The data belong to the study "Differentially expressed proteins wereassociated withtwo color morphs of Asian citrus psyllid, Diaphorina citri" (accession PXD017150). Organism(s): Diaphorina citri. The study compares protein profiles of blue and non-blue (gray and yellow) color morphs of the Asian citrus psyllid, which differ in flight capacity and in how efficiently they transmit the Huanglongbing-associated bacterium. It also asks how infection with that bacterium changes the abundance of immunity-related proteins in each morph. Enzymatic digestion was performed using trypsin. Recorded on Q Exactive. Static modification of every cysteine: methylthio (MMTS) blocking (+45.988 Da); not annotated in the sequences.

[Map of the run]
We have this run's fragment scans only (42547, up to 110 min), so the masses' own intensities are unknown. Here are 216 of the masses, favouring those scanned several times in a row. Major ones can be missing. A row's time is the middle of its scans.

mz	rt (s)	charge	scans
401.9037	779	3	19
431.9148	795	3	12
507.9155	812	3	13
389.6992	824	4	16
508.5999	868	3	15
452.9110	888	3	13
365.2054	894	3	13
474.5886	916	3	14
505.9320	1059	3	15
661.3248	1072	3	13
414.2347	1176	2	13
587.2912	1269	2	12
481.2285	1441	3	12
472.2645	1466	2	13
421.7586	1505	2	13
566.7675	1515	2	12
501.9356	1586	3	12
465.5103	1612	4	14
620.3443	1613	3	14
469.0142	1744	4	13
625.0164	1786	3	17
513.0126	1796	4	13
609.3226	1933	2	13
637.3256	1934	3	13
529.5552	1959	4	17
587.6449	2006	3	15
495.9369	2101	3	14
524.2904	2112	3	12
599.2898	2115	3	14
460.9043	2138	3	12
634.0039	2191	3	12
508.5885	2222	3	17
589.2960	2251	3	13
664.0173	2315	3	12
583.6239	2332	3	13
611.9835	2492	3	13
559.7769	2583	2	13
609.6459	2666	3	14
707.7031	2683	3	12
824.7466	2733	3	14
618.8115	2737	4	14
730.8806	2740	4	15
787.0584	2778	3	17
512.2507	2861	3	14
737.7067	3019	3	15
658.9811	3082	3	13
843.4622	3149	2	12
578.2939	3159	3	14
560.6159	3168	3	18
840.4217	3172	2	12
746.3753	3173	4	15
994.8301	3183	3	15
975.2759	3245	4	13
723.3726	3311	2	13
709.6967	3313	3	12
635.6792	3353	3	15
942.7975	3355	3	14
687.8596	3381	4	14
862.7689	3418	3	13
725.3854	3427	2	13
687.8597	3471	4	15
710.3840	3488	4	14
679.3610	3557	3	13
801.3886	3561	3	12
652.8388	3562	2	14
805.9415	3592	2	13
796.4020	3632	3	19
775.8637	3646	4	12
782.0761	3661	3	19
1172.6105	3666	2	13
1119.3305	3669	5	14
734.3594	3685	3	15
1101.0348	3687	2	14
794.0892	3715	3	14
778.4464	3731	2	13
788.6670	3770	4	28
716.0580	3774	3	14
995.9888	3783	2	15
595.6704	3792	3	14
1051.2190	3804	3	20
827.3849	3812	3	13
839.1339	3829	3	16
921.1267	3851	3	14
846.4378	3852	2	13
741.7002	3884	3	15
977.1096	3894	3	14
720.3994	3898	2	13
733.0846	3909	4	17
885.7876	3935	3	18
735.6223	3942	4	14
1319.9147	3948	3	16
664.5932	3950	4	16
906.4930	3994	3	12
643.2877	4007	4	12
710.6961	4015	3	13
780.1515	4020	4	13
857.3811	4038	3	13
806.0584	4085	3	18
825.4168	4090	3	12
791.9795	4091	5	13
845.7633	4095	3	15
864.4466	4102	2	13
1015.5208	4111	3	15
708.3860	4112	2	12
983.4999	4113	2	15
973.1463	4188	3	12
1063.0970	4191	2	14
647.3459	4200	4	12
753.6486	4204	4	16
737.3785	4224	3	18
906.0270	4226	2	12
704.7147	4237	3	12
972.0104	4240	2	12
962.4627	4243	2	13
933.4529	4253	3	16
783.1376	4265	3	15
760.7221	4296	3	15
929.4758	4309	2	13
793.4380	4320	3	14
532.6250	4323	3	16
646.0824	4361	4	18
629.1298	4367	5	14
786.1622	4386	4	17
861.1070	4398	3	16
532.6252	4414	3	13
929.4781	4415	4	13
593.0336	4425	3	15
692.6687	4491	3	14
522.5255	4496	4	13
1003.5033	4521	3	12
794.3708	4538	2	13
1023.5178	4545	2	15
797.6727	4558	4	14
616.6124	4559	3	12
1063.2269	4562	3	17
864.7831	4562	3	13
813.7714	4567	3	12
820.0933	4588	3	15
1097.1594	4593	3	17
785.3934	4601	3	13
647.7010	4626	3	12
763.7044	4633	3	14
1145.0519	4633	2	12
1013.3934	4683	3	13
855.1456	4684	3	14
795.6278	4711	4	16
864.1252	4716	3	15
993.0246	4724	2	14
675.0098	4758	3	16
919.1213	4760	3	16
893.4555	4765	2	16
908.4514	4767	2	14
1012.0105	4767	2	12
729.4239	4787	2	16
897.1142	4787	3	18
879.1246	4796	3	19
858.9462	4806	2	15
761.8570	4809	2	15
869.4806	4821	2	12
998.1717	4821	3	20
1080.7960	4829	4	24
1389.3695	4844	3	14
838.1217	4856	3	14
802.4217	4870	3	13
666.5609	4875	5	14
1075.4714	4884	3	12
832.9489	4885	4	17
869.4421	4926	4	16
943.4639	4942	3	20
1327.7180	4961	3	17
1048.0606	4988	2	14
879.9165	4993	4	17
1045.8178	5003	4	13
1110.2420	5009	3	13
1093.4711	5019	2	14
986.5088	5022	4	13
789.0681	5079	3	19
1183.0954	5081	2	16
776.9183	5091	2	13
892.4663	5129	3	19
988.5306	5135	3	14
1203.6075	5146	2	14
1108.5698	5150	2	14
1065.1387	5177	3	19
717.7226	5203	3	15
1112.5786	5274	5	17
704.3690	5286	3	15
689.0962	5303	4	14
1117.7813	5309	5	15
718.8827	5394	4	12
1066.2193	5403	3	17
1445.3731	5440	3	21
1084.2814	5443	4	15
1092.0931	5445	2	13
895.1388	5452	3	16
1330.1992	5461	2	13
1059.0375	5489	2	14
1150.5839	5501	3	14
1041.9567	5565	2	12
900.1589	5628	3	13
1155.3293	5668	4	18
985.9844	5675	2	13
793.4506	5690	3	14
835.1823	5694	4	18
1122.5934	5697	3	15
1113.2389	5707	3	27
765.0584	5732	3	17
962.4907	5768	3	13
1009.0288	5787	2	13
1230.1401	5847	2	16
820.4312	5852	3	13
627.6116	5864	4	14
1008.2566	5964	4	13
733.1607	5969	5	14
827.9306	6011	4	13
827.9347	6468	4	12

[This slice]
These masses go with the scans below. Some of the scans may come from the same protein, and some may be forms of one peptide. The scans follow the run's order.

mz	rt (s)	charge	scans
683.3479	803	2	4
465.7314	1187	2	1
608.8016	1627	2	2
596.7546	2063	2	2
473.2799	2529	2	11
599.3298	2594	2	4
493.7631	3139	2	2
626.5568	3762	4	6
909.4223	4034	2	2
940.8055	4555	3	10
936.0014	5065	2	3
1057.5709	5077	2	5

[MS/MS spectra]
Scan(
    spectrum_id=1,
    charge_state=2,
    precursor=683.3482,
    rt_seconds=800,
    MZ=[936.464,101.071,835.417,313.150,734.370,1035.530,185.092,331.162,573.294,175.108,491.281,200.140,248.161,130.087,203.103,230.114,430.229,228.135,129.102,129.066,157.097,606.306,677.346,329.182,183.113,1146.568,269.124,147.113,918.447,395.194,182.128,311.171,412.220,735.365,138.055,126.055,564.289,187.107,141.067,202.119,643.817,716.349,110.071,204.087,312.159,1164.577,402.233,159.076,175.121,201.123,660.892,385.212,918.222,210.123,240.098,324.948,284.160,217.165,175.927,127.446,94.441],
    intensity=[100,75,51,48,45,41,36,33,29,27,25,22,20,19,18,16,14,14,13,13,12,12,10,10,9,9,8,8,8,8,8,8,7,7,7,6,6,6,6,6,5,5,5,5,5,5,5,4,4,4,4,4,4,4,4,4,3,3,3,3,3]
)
Candidate: TTQVTTGADGSVTK
Posterior probability: 75%
Other candidates: none of these 25%
Marked peaks:
| m/z | ion |
|---|---|
| 101.071 | immonium Q |
| 129.066 | internal GA |
| 129.102 | y1-H2O |
| 130.087 | y1-NH3 |
| 141.067 | internal TG-H2O |
| 147.113 | y1 |
| 159.076 | internal TG |
| 175.108 | a2 |
| 183.113 | internal VT-H2O |
| 185.092 | b2-H2O |
| 187.107 | internal SV |
| 200.140 | internal QV-CO |
| 201.123 | internal VT |
| 202.119 | internal TQ-CO |
| 203.103 | b2 |
| 228.135 | internal QV |
| 230.114 | internal TQ |
| 248.161 | y2 |
| 311.171 | internal TQV-H2O |
| 313.150 | b3-H2O |
| 329.182 | internal TQV |
| 331.162 | b3 |
| 402.233 | a4 |
| 412.220 | b4-H2O |
| 430.229 | b4 |
| 491.281 | y5 |
| 573.294 | y12-H2O^2+ |
| 606.306 | y6 |
| 677.346 | y7 |
| 716.349 | y8-H2O |
| 734.370 | y8 |
| 835.417 | y9 |
| 918.447 | y10-H2O |
| 936.464 | y10 |
| 1035.530 | y11 |
| 1146.568 | y12-NH3 |

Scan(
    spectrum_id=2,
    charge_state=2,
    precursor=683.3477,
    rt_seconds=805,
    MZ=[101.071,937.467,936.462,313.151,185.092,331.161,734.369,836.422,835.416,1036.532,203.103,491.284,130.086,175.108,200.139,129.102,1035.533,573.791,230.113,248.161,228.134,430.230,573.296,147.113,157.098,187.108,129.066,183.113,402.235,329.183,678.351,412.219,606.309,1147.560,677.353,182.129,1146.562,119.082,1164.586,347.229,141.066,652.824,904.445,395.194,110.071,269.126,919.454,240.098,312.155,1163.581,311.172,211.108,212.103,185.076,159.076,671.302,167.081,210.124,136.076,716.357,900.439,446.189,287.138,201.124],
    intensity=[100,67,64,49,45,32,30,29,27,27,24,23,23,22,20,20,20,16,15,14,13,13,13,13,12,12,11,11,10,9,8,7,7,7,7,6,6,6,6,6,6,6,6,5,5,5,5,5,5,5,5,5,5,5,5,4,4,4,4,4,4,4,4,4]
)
Candidate: TTQVTTGADGSVTK
Posterior probability: 75%
Other candidates: none of these 25%
Marked peaks:
| m/z | ion |
|---|---|
| 101.071 | immonium Q |
| 129.066 | internal GA |
| 129.102 | y1-H2O |
| 130.086 | y1-NH3 |
| 141.066 | internal TG-H2O |
| 147.113 | y1 |
| 159.076 | internal TG |
| 175.108 | a2 |
| 183.113 | internal VT-H2O |
| 185.092 | b2-H2O |
| 187.108 | internal SV |
| 200.139 | internal QV-CO |
| 201.124 | internal VT |
| 203.103 | b2 |
| 212.103 | internal TQ-H2O |
| 228.134 | internal QV |
| 230.113 | internal TQ |
| 248.161 | y2 |
| 311.172 | internal TQV-H2O |
| 313.151 | b3-H2O |
| 329.183 | internal TQV |
| 331.161 | b3 |
| 347.229 | y3 |
| 402.235 | a4 |
| 412.219 | b4-H2O |
| 430.230 | b4 |
| 491.284 | y5 |
| 573.296 | y12-H2O^2+ |
| 573.791 | y12-NH3^2+ |
| 606.309 | y6 |
| 677.353 | y7 |
| 716.357 | y8-H2O |
| 734.369 | y8 |
| 835.416 | y9 |
| 836.422 | y9 isotope |
| 936.462 | y10 |
| 937.467 | y10 isotope |
| 1035.533 | y11 |
| 1146.562 | y12-NH3 |
| 1147.560 | y12-NH3 isotope |

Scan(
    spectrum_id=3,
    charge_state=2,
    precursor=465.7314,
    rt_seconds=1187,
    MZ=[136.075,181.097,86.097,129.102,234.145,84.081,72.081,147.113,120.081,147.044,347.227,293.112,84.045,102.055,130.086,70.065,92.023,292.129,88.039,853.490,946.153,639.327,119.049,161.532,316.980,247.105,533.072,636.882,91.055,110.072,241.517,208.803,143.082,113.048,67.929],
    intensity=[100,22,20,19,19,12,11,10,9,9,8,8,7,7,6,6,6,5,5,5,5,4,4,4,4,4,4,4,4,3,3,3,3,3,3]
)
Candidate: YQYEISK
Posterior probability: 95%
Other candidates: nothing close
Source protein: Regulator of microtubule dynamics protein 1 (LOC103509011, A0A1S4EBN0)
Marked peaks:
| m/z | ion |
|---|---|
| 84.045 | immonium E-H2O |
| 84.081 | immonium K-NH3 |
| 86.097 | immonium L/I |
| 102.055 | immonium E |
| 129.102 | y1-H2O |
| 130.086 | y1-NH3 |
| 136.075 | immonium Y |
| 147.113 | y1 |
| 234.145 | y2 |
| 292.129 | b2 |
| 293.112 | internal YE |
| 347.227 | y3 |
| 639.327 | y5 |

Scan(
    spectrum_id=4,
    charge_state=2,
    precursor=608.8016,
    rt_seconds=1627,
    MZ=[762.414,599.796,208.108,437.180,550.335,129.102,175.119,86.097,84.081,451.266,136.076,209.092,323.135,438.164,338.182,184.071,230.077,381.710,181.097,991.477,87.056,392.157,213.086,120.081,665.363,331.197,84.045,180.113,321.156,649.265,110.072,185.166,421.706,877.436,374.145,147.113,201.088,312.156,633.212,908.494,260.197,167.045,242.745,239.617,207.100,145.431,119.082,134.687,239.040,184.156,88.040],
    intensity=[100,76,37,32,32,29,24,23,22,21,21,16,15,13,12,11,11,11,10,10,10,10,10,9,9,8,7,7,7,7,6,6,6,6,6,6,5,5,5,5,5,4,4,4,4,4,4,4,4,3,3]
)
Candidate: QPNDPDVLYR
Posterior probability: 99%
Other candidates: nothing close
Source protein: Regulator of microtubule dynamics protein 1 (LOC103509011, A0A1S4EBN0)
Marked peaks:
| m/z | ion |
|---|---|
| 84.045 | immonium Q-NH3 |
| 86.097 | immonium L/I |
| 87.056 | immonium N |
| 88.040 | immonium D |
| 136.076 | immonium Y |
| 175.119 | y1 |
| 208.108 | b2-H2O |
| 209.092 | b2-NH3 |
| 213.086 | internal DP |
| 230.077 | internal ND |
| 312.156 | internal PDV |
| 321.156 | y2-NH3 |
| 323.135 | b3-NH3 |
| 338.182 | y2 |
| 381.710 | y6^2+ |
| 437.180 | b4-H2O |
| 438.164 | b4-NH3 |
| 451.266 | y3 |
| 550.335 | y4 |
| 599.796 | p-H2O^2+ |
| 665.363 | y5 |
| 762.414 | y6 |
| 877.436 | y7 |
| 991.477 | y8 |

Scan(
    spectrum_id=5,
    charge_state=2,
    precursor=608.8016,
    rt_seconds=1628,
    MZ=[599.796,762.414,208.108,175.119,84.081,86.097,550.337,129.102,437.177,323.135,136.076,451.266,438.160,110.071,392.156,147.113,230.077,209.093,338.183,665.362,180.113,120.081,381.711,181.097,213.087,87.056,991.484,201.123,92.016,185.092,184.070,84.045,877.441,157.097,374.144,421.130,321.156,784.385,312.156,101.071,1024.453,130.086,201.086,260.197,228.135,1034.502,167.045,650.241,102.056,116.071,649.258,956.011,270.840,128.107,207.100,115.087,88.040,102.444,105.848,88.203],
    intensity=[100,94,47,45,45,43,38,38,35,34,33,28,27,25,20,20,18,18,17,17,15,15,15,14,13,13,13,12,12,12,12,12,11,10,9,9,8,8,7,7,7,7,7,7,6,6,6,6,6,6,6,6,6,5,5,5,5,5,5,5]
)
The same precursor as scan 4 and at about the same time. Recurring here: scan 4's y2, y3, y4, y5, y6, y6^2+, y7 and y8.
Candidate: QPNDPDVLYR
Posterior probability: 99%
Other candidates: nothing close
Source protein: Regulator of microtubule dynamics protein 1 (LOC103509011, A0A1S4EBN0)
Marked peaks:
| m/z | ion |
|---|---|
| 84.045 | immonium Q-NH3 |
| 86.097 | immonium L/I |
| 87.056 | immonium N |
| 88.040 | immonium D |
| 101.071 | a1 |
| 136.076 | immonium Y |
| 175.119 | y1 |
| 185.092 | internal DP-CO |
| 208.108 | b2-H2O |
| 209.093 | b2-NH3 |
| 213.087 | internal DP |
| 230.077 | internal ND |
| 312.156 | internal PDV |
| 321.156 | y2-NH3 |
| 323.135 | b3-NH3 |
| 338.183 | y2 |
| 381.711 | y6^2+ |
| 437.177 | b4-H2O |
| 438.160 | b4-NH3 |
| 451.266 | y3 |
| 550.337 | y4 |
| 599.796 | p-H2O^2+ |
| 649.258 | b6-H2O |
| 650.241 | b6-NH3 |
| 665.362 | y5 |
| 762.414 | y6 |
| 877.441 | y7 |
| 991.484 | y8 |

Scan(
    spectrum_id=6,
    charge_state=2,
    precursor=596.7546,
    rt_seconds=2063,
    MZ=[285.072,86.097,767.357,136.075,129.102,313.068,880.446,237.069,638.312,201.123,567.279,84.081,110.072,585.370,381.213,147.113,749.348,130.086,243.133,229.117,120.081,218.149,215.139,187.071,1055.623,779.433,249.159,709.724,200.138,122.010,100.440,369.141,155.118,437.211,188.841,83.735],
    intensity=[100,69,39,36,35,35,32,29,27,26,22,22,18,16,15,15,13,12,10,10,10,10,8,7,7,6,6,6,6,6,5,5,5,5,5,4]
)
Candidate: CYIEAGEYAK
Posterior probability: 99%
Other candidates: nothing close
Source protein: Regulator of microtubule dynamics protein 1 (LOC103509011, A0A1S4EBN0)
Marked peaks:
| m/z | ion |
|---|---|
| 84.081 | immonium K-NH3 |
| 86.097 | immonium L/I |
| 122.010 | a1 |
| 129.102 | y1-H2O |
| 130.086 | y1-NH3 |
| 136.075 | immonium Y |
| 147.113 | y1 |
| 187.071 | internal GE |
| 200.138 | y2-H2O |
| 201.123 | y2-NH3 |
| 215.139 | internal IE-CO |
| 218.149 | y2 |
| 243.133 | internal IE |
| 285.072 | a2 |
| 313.068 | b2 |
| 381.213 | y3 |
| 567.279 | y5 |
| 638.312 | y6 |
| 749.348 | y7-H2O |
| 767.357 | y7 |
| 880.446 | y8 |

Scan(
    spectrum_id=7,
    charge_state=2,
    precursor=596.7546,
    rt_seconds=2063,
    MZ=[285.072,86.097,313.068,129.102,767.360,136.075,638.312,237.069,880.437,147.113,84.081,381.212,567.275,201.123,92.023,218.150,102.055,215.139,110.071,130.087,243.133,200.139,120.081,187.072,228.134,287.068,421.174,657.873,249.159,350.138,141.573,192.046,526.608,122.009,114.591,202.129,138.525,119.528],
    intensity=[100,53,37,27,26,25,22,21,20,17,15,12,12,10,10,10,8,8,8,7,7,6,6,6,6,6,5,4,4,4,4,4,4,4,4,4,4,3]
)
The same precursor as scan 6 and at about the same time. Shared peaks include that scan's b2, y1, y2, y3, y5, y6, y7 and y8.
Candidate: CYIEAGEYAK
Posterior probability: 99%
Other candidates: nothing close
Source protein: Regulator of microtubule dynamics protein 1 (LOC103509011, A0A1S4EBN0)
Marked peaks:
| m/z | ion |
|---|---|
| 84.081 | immonium K-NH3 |
| 86.097 | immonium L/I |
| 102.055 | immonium E |
| 122.009 | a1 |
| 129.102 | y1-H2O |
| 130.087 | y1-NH3 |
| 136.075 | immonium Y |
| 147.113 | y1 |
| 187.072 | internal GE |
| 200.139 | y2-H2O |
| 201.123 | y2-NH3 |
| 202.129 | y2-NH3 isotope |
| 215.139 | internal IE-CO |
| 218.150 | y2 |
| 243.133 | internal IE |
| 285.072 | a2 |
| 313.068 | b2 |
| 381.212 | y3 |
| 421.174 | internal AGEY |
| 567.275 | y5 |
| 638.312 | y6 |
| 767.360 | y7 |
| 880.437 | y8 |

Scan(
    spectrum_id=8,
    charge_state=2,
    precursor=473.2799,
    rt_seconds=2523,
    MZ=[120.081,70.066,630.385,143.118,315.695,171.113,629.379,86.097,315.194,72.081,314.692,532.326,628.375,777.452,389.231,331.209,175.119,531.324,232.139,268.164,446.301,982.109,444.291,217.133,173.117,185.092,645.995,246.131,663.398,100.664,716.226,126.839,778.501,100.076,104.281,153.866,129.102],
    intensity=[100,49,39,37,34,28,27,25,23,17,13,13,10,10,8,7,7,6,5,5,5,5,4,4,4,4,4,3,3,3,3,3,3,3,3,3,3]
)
Candidate: no confident match

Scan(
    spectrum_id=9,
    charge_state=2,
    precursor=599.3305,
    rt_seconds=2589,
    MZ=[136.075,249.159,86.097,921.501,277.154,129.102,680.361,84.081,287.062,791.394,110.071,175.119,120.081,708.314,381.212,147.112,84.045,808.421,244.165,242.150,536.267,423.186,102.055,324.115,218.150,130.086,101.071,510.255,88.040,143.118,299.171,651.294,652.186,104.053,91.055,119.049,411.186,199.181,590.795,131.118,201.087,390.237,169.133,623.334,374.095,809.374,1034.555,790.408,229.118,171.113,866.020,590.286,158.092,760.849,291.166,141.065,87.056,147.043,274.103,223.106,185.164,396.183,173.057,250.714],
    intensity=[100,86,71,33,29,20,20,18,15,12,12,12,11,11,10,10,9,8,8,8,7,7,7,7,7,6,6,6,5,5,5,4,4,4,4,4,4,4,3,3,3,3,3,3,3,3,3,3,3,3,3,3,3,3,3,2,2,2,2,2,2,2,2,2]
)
Candidate: YILQGIEYAK
Posterior probability: 99%
Other candidates: nothing close
Source protein: Regulator of microtubule dynamics protein 1 (LOC103509011, A0A1S4EBN0)
Marked peaks:
| m/z | ion |
|---|---|
| 84.045 | immonium E-H2O |
| 84.081 | immonium K-NH3 |
| 86.097 | immonium L/I |
| 101.071 | immonium Q |
| 102.055 | immonium E |
| 129.102 | y1-H2O |
| 130.086 | y1-NH3 |
| 136.075 | immonium Y |
| 143.118 | internal GI-CO |
| 147.112 | y1 |
| 171.113 | internal GI |
| 218.150 | y2 |
| 242.150 | internal LQ |
| 249.159 | a2 |
| 277.154 | b2 |
| 299.171 | internal LQG |
| 381.212 | y3 |
| 390.237 | b3 |
| 510.255 | y4 |
| 623.334 | y5 |
| 680.361 | y6 |
| 790.408 | y7-H2O |
| 791.394 | y7-NH3 |
| 808.421 | y7 |
| 921.501 | y8 |

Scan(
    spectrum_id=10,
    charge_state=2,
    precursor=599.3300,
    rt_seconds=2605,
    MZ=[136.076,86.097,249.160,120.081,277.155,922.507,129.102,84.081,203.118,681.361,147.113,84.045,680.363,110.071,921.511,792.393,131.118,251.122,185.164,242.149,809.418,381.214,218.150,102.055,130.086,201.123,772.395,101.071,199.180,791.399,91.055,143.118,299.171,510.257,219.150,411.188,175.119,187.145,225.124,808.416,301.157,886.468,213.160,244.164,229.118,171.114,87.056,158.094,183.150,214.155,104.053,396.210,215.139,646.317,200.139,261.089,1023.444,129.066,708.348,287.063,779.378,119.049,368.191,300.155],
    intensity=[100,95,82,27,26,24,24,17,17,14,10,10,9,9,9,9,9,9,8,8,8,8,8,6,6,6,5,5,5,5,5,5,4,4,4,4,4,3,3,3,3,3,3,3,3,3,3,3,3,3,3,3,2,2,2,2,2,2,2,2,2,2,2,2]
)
The same precursor as scan 9 and at about the same time. The peaks in common include that scan's b2, y1, y2, y3, y4, y6, y7 and y8.
Candidate: YILQGIEYAK
Posterior probability: 99%
Other candidates: nothing close
Source protein: Regulator of microtubule dynamics protein 1 (LOC103509011, A0A1S4EBN0)
Marked peaks:
| m/z | ion |
|---|---|
| 84.045 | immonium E-H2O |
| 84.081 | immonium K-NH3 |
| 86.097 | immonium L/I |
| 101.071 | immonium Q |
| 102.055 | immonium E |
| 129.102 | y1-H2O |
| 130.086 | y1-NH3 |
| 136.076 | immonium Y |
| 143.118 | internal GI-CO |
| 147.113 | y1 |
| 171.114 | internal GI |
| 200.139 | y2-H2O |
| 201.123 | y2-NH3 |
| 214.155 | internal LQ-CO |
| 218.150 | y2 |
| 242.149 | internal LQ |
| 249.160 | a2 |
| 277.155 | b2 |
| 299.171 | internal LQG |
| 300.155 | internal GIE |
| 381.214 | y3 |
| 510.257 | y4 |
| 680.363 | y6 |
| 791.399 | y7-NH3 |
| 808.416 | y7 |
| 921.511 | y8 |

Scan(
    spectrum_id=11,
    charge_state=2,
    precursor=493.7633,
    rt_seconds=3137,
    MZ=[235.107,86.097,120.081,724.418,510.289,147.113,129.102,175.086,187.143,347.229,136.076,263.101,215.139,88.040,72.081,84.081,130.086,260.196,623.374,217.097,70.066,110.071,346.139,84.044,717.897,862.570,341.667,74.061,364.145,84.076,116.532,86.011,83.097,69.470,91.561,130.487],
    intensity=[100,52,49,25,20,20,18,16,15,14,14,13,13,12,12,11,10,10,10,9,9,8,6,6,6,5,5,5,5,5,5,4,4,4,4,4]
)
Candidate: DFTLYSLK
Posterior probability: 99%
Other candidates: nothing close
Source protein: Regulator of microtubule dynamics protein 1 (LOC103509011, A0A1S4EBN0)
Marked peaks:
| m/z | ion |
|---|---|
| 74.061 | immonium T |
| 84.081 | immonium K-NH3 |
| 86.097 | immonium L/I |
| 88.040 | a1 |
| 120.081 | immonium F |
| 129.102 | y1-H2O |
| 130.086 | y1-NH3 |
| 136.076 | immonium Y |
| 147.113 | y1 |
| 187.143 | internal TL-CO |
| 215.139 | internal TL |
| 235.107 | a2 |
| 260.196 | y2 |
| 263.101 | b2 |
| 346.139 | b3-H2O |
| 347.229 | y3 |
| 364.145 | b3 |
| 510.289 | y4 |
| 623.374 | y5 |
| 724.418 | y6 |

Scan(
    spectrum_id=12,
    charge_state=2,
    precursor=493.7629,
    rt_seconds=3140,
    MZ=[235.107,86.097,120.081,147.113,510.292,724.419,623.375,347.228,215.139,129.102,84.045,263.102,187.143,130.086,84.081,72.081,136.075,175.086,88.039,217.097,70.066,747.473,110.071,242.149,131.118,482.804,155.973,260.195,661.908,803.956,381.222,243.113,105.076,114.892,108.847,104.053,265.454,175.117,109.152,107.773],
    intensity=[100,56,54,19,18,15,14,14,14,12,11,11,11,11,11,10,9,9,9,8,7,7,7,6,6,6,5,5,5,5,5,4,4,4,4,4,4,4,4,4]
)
The same precursor as scan 11 and at about the same time. The peaks in common include that scan's b2, y1, y2, y3, y4, y5 and y6.
Candidate: DFTLYSLK
Posterior probability: 99%
Other candidates: nothing close
Source protein: Regulator of microtubule dynamics protein 1 (LOC103509011, A0A1S4EBN0)
Marked peaks:
| m/z | ion |
|---|---|
| 84.081 | immonium K-NH3 |
| 86.097 | immonium L/I |
| 88.039 | a1 |
| 120.081 | immonium F |
| 129.102 | y1-H2O |
| 130.086 | y1-NH3 |
| 136.075 | immonium Y |
| 147.113 | y1 |
| 187.143 | internal TL-CO |
| 215.139 | internal TL |
| 235.107 | a2 |
| 260.195 | y2 |
| 263.102 | b2 |
| 347.228 | y3 |
| 510.292 | y4 |
| 623.375 | y5 |
| 724.419 | y6 |

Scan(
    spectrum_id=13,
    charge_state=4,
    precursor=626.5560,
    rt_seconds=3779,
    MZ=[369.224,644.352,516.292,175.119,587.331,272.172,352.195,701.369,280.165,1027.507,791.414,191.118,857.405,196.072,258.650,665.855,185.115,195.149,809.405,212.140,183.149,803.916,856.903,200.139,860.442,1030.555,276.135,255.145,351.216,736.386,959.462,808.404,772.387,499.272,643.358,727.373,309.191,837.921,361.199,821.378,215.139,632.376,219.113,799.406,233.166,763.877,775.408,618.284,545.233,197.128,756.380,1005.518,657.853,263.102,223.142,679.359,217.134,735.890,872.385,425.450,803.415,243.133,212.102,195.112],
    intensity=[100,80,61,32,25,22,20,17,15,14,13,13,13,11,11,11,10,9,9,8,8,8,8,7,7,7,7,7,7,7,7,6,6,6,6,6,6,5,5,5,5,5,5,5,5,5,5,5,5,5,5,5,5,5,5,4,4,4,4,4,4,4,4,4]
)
Candidate: no confident match

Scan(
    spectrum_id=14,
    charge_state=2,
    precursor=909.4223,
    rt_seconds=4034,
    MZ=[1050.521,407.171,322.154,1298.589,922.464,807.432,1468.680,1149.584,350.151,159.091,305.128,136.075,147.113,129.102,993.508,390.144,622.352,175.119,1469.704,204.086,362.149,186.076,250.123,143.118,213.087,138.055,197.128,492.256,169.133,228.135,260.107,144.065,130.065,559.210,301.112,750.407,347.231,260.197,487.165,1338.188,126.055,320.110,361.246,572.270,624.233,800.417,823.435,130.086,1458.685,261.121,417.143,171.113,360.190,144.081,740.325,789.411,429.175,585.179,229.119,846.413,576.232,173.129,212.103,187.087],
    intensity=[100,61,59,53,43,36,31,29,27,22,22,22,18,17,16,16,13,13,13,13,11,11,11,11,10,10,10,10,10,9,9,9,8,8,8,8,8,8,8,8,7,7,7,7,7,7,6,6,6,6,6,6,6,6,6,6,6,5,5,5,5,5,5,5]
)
Candidate: WYGICVGAN(+0.98)GQFQSLK
Posterior probability: 99%
Other candidates: nothing close
Source protein: Regulator of microtubule dynamics protein 1 (LOC103509011, A0A1S4EBN0)
Marked peaks:
| m/z | ion |
|---|---|
| 129.102 | y1-H2O |
| 130.086 | y1-NH3 |
| 136.075 | immonium Y |
| 143.118 | internal GI-CO |
| 147.113 | y1 |
| 159.091 | immonium W |
| 171.113 | internal GI |
| 228.135 | internal VGA |
| 260.197 | y2 |
| 301.112 | internal N(+0.98)GQ |
| 320.110 | internal GIC |
| 322.154 | a2 |
| 347.231 | y3 |
| 350.151 | b2 |
| 407.171 | b3 |
| 622.352 | y5 |
| 750.407 | y6 |
| 789.411 | y7-H2O |
| 807.432 | y7 |
| 922.464 | y8 |
| 993.508 | y9 |
| 1050.521 | y10 |
| 1149.584 | y11 |
| 1298.589 | y12 |
| 1468.680 | y14 |

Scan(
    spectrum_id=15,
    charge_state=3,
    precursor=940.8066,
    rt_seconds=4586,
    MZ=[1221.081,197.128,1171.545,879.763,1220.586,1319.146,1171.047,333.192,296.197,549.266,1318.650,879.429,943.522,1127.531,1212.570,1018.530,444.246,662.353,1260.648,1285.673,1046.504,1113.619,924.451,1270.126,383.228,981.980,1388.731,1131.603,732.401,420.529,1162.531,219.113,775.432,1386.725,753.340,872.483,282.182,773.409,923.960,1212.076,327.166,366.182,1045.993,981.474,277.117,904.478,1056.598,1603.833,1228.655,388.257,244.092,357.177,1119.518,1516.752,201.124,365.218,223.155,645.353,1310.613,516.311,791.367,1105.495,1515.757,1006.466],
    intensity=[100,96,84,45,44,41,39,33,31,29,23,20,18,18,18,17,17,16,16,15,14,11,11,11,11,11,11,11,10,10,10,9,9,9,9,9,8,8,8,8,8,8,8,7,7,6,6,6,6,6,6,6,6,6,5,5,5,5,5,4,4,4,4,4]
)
Candidate: AIPVVSYEDENSQKEINELLSEWK
Posterior probability: 99%
Other candidates: nothing close
Source protein: Regulator of microtubule dynamics protein 1 (LOC103509011, A0A1S4EBN0)
Marked peaks:
| m/z | ion |
|---|---|
| 282.182 | b3 |
| 296.197 | internal PVV |
| 333.192 | y2 |
| 357.177 | internal EIN |
| 383.228 | internal PVVS |
| 549.266 | y4 |
| 662.353 | y5 |
| 775.432 | y6 |
| 879.429 | y22^3+ |
| 879.763 | y22^3+ isotope |
| 904.478 | y7 |
| 923.960 | y15^2+ |
| 981.474 | y16^2+ |
| 981.980 | y16^2+ isotope |
| 1018.530 | y8 |
| 1045.993 | y17^2+ |
| 1046.504 | y17^2+ isotope |
| 1127.531 | y18^2+ |
| 1131.603 | y9 |
| 1162.531 | y19-NH3^2+ |
| 1171.047 | y19^2+ |
| 1171.545 | y19^2+ isotope |
| 1212.076 | y20-NH3^2+ |
| 1212.570 | y20-NH3^2+ isotope |
| 1220.586 | y20^2+ |
| 1221.081 | y20^2+ isotope |
| 1260.648 | y10 |
| 1270.126 | y21^2+ |
| 1318.650 | y22^2+ |
| 1319.146 | y22^2+ isotope |
| 1388.731 | y11 |
| 1603.833 | y13 |

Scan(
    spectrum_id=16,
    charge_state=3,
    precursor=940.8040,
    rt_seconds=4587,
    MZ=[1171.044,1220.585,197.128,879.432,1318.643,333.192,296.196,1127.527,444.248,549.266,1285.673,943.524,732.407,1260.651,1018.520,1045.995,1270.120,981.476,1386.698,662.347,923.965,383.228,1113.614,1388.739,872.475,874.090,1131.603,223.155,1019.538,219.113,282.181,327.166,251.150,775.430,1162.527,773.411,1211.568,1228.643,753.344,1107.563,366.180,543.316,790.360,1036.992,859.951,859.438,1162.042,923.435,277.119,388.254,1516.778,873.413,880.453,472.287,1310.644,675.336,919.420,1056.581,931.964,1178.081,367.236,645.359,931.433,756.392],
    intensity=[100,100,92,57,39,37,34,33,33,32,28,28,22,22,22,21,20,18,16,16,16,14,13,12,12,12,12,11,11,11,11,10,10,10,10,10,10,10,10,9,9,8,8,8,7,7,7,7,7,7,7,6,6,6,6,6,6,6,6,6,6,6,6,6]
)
The same precursor as scan 15 and at about the same time. Shared peaks include that scan's y16^2+, y17^2+, y18^2+, y19^2+, y20^2+, y21^2+, y22^2+ and y22^3+.
Candidate: AIPVVSYEDENSQKEINELLSEWK
Posterior probability: 99%
Other candidates: nothing close
Source protein: Regulator of microtubule dynamics protein 1 (LOC103509011, A0A1S4EBN0)
Marked peaks:
| m/z | ion |
|---|---|
| 197.128 | internal PV |
| 282.181 | b3 |
| 296.196 | internal PVV |
| 333.192 | y2 |
| 383.228 | internal PVVS |
| 549.266 | y4 |
| 662.347 | y5 |
| 675.336 | internal PVVSYE |
| 775.430 | y6 |
| 859.438 | y14^2+ |
| 879.432 | y22^3+ |
| 923.965 | y15^2+ |
| 981.476 | y16^2+ |
| 1018.520 | y8 |
| 1036.992 | y17-H2O^2+ |
| 1045.995 | y17^2+ |
| 1127.527 | y18^2+ |
| 1131.603 | y9 |
| 1162.042 | y19-H2O^2+ |
| 1162.527 | y19-NH3^2+ |
| 1171.044 | y19^2+ |
| 1211.568 | y20-H2O^2+ |
| 1220.585 | y20^2+ |
| 1260.651 | y10 |
| 1270.120 | y21^2+ |
| 1318.643 | y22^2+ |
| 1388.739 | y11 |

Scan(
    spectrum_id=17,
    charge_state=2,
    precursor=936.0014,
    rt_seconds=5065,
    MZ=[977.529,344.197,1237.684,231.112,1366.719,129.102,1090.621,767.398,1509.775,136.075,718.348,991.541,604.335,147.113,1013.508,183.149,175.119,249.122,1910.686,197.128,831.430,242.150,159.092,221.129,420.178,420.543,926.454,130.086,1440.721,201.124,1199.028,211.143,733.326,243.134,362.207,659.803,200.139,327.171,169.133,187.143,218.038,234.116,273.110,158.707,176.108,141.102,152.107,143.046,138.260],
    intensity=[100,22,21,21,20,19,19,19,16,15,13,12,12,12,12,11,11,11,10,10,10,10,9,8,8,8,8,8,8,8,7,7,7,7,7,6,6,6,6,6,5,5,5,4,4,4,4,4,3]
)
Candidate: unknown

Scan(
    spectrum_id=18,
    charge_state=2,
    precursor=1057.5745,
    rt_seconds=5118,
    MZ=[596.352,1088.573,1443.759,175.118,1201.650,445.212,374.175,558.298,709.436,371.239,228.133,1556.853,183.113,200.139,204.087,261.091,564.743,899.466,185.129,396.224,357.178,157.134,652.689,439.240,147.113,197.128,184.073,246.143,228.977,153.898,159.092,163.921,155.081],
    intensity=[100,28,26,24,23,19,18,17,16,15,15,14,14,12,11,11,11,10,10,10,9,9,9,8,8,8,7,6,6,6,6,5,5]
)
Candidate: none found

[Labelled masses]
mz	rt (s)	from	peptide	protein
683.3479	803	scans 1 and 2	TTQVTTGADGSVTK (uncertain)	-
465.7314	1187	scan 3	YQYEISK	Regulator of microtubule dynamics protein 1 (A0A1S4EBN0)
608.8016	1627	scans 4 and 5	QPNDPDVLYR	Regulator of microtubule dynamics protein 1 (A0A1S4EBN0)
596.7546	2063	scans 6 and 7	CYIEAGEYAK	Regulator of microtubule dynamics protein 1 (A0A1S4EBN0)
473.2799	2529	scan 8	unassigned	-
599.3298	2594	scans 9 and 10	YILQGIEYAK	Regulator of microtubule dynamics protein 1 (A0A1S4EBN0)
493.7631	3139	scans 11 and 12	DFTLYSLK	Regulator of microtubule dynamics protein 1 (A0A1S4EBN0)
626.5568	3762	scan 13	unassigned	-
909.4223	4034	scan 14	WYGICVGAN(+0.98)GQFQSLK	Regulator of microtubule dynamics protein 1 (A0A1S4EBN0)
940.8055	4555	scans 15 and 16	AIPVVSYEDENSQKEINELLSEWK	Regulator of microtubule dynamics protein 1 (A0A1S4EBN0)
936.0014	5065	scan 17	unassigned	-
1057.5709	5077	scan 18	unassigned	-

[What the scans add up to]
- Scans 3, 4, 5, 6, 7, 9, 10, 11, 12, 14, 15 and 16: 7 peptides of Regulator of microtubule dynamics protein 1 (LOC103509011, A0A1S4EBN0). These scans cover residues 61-70, 94-103, 118-133, 156-163, 166-172, 221-230 and 240-263 of its 267 residues.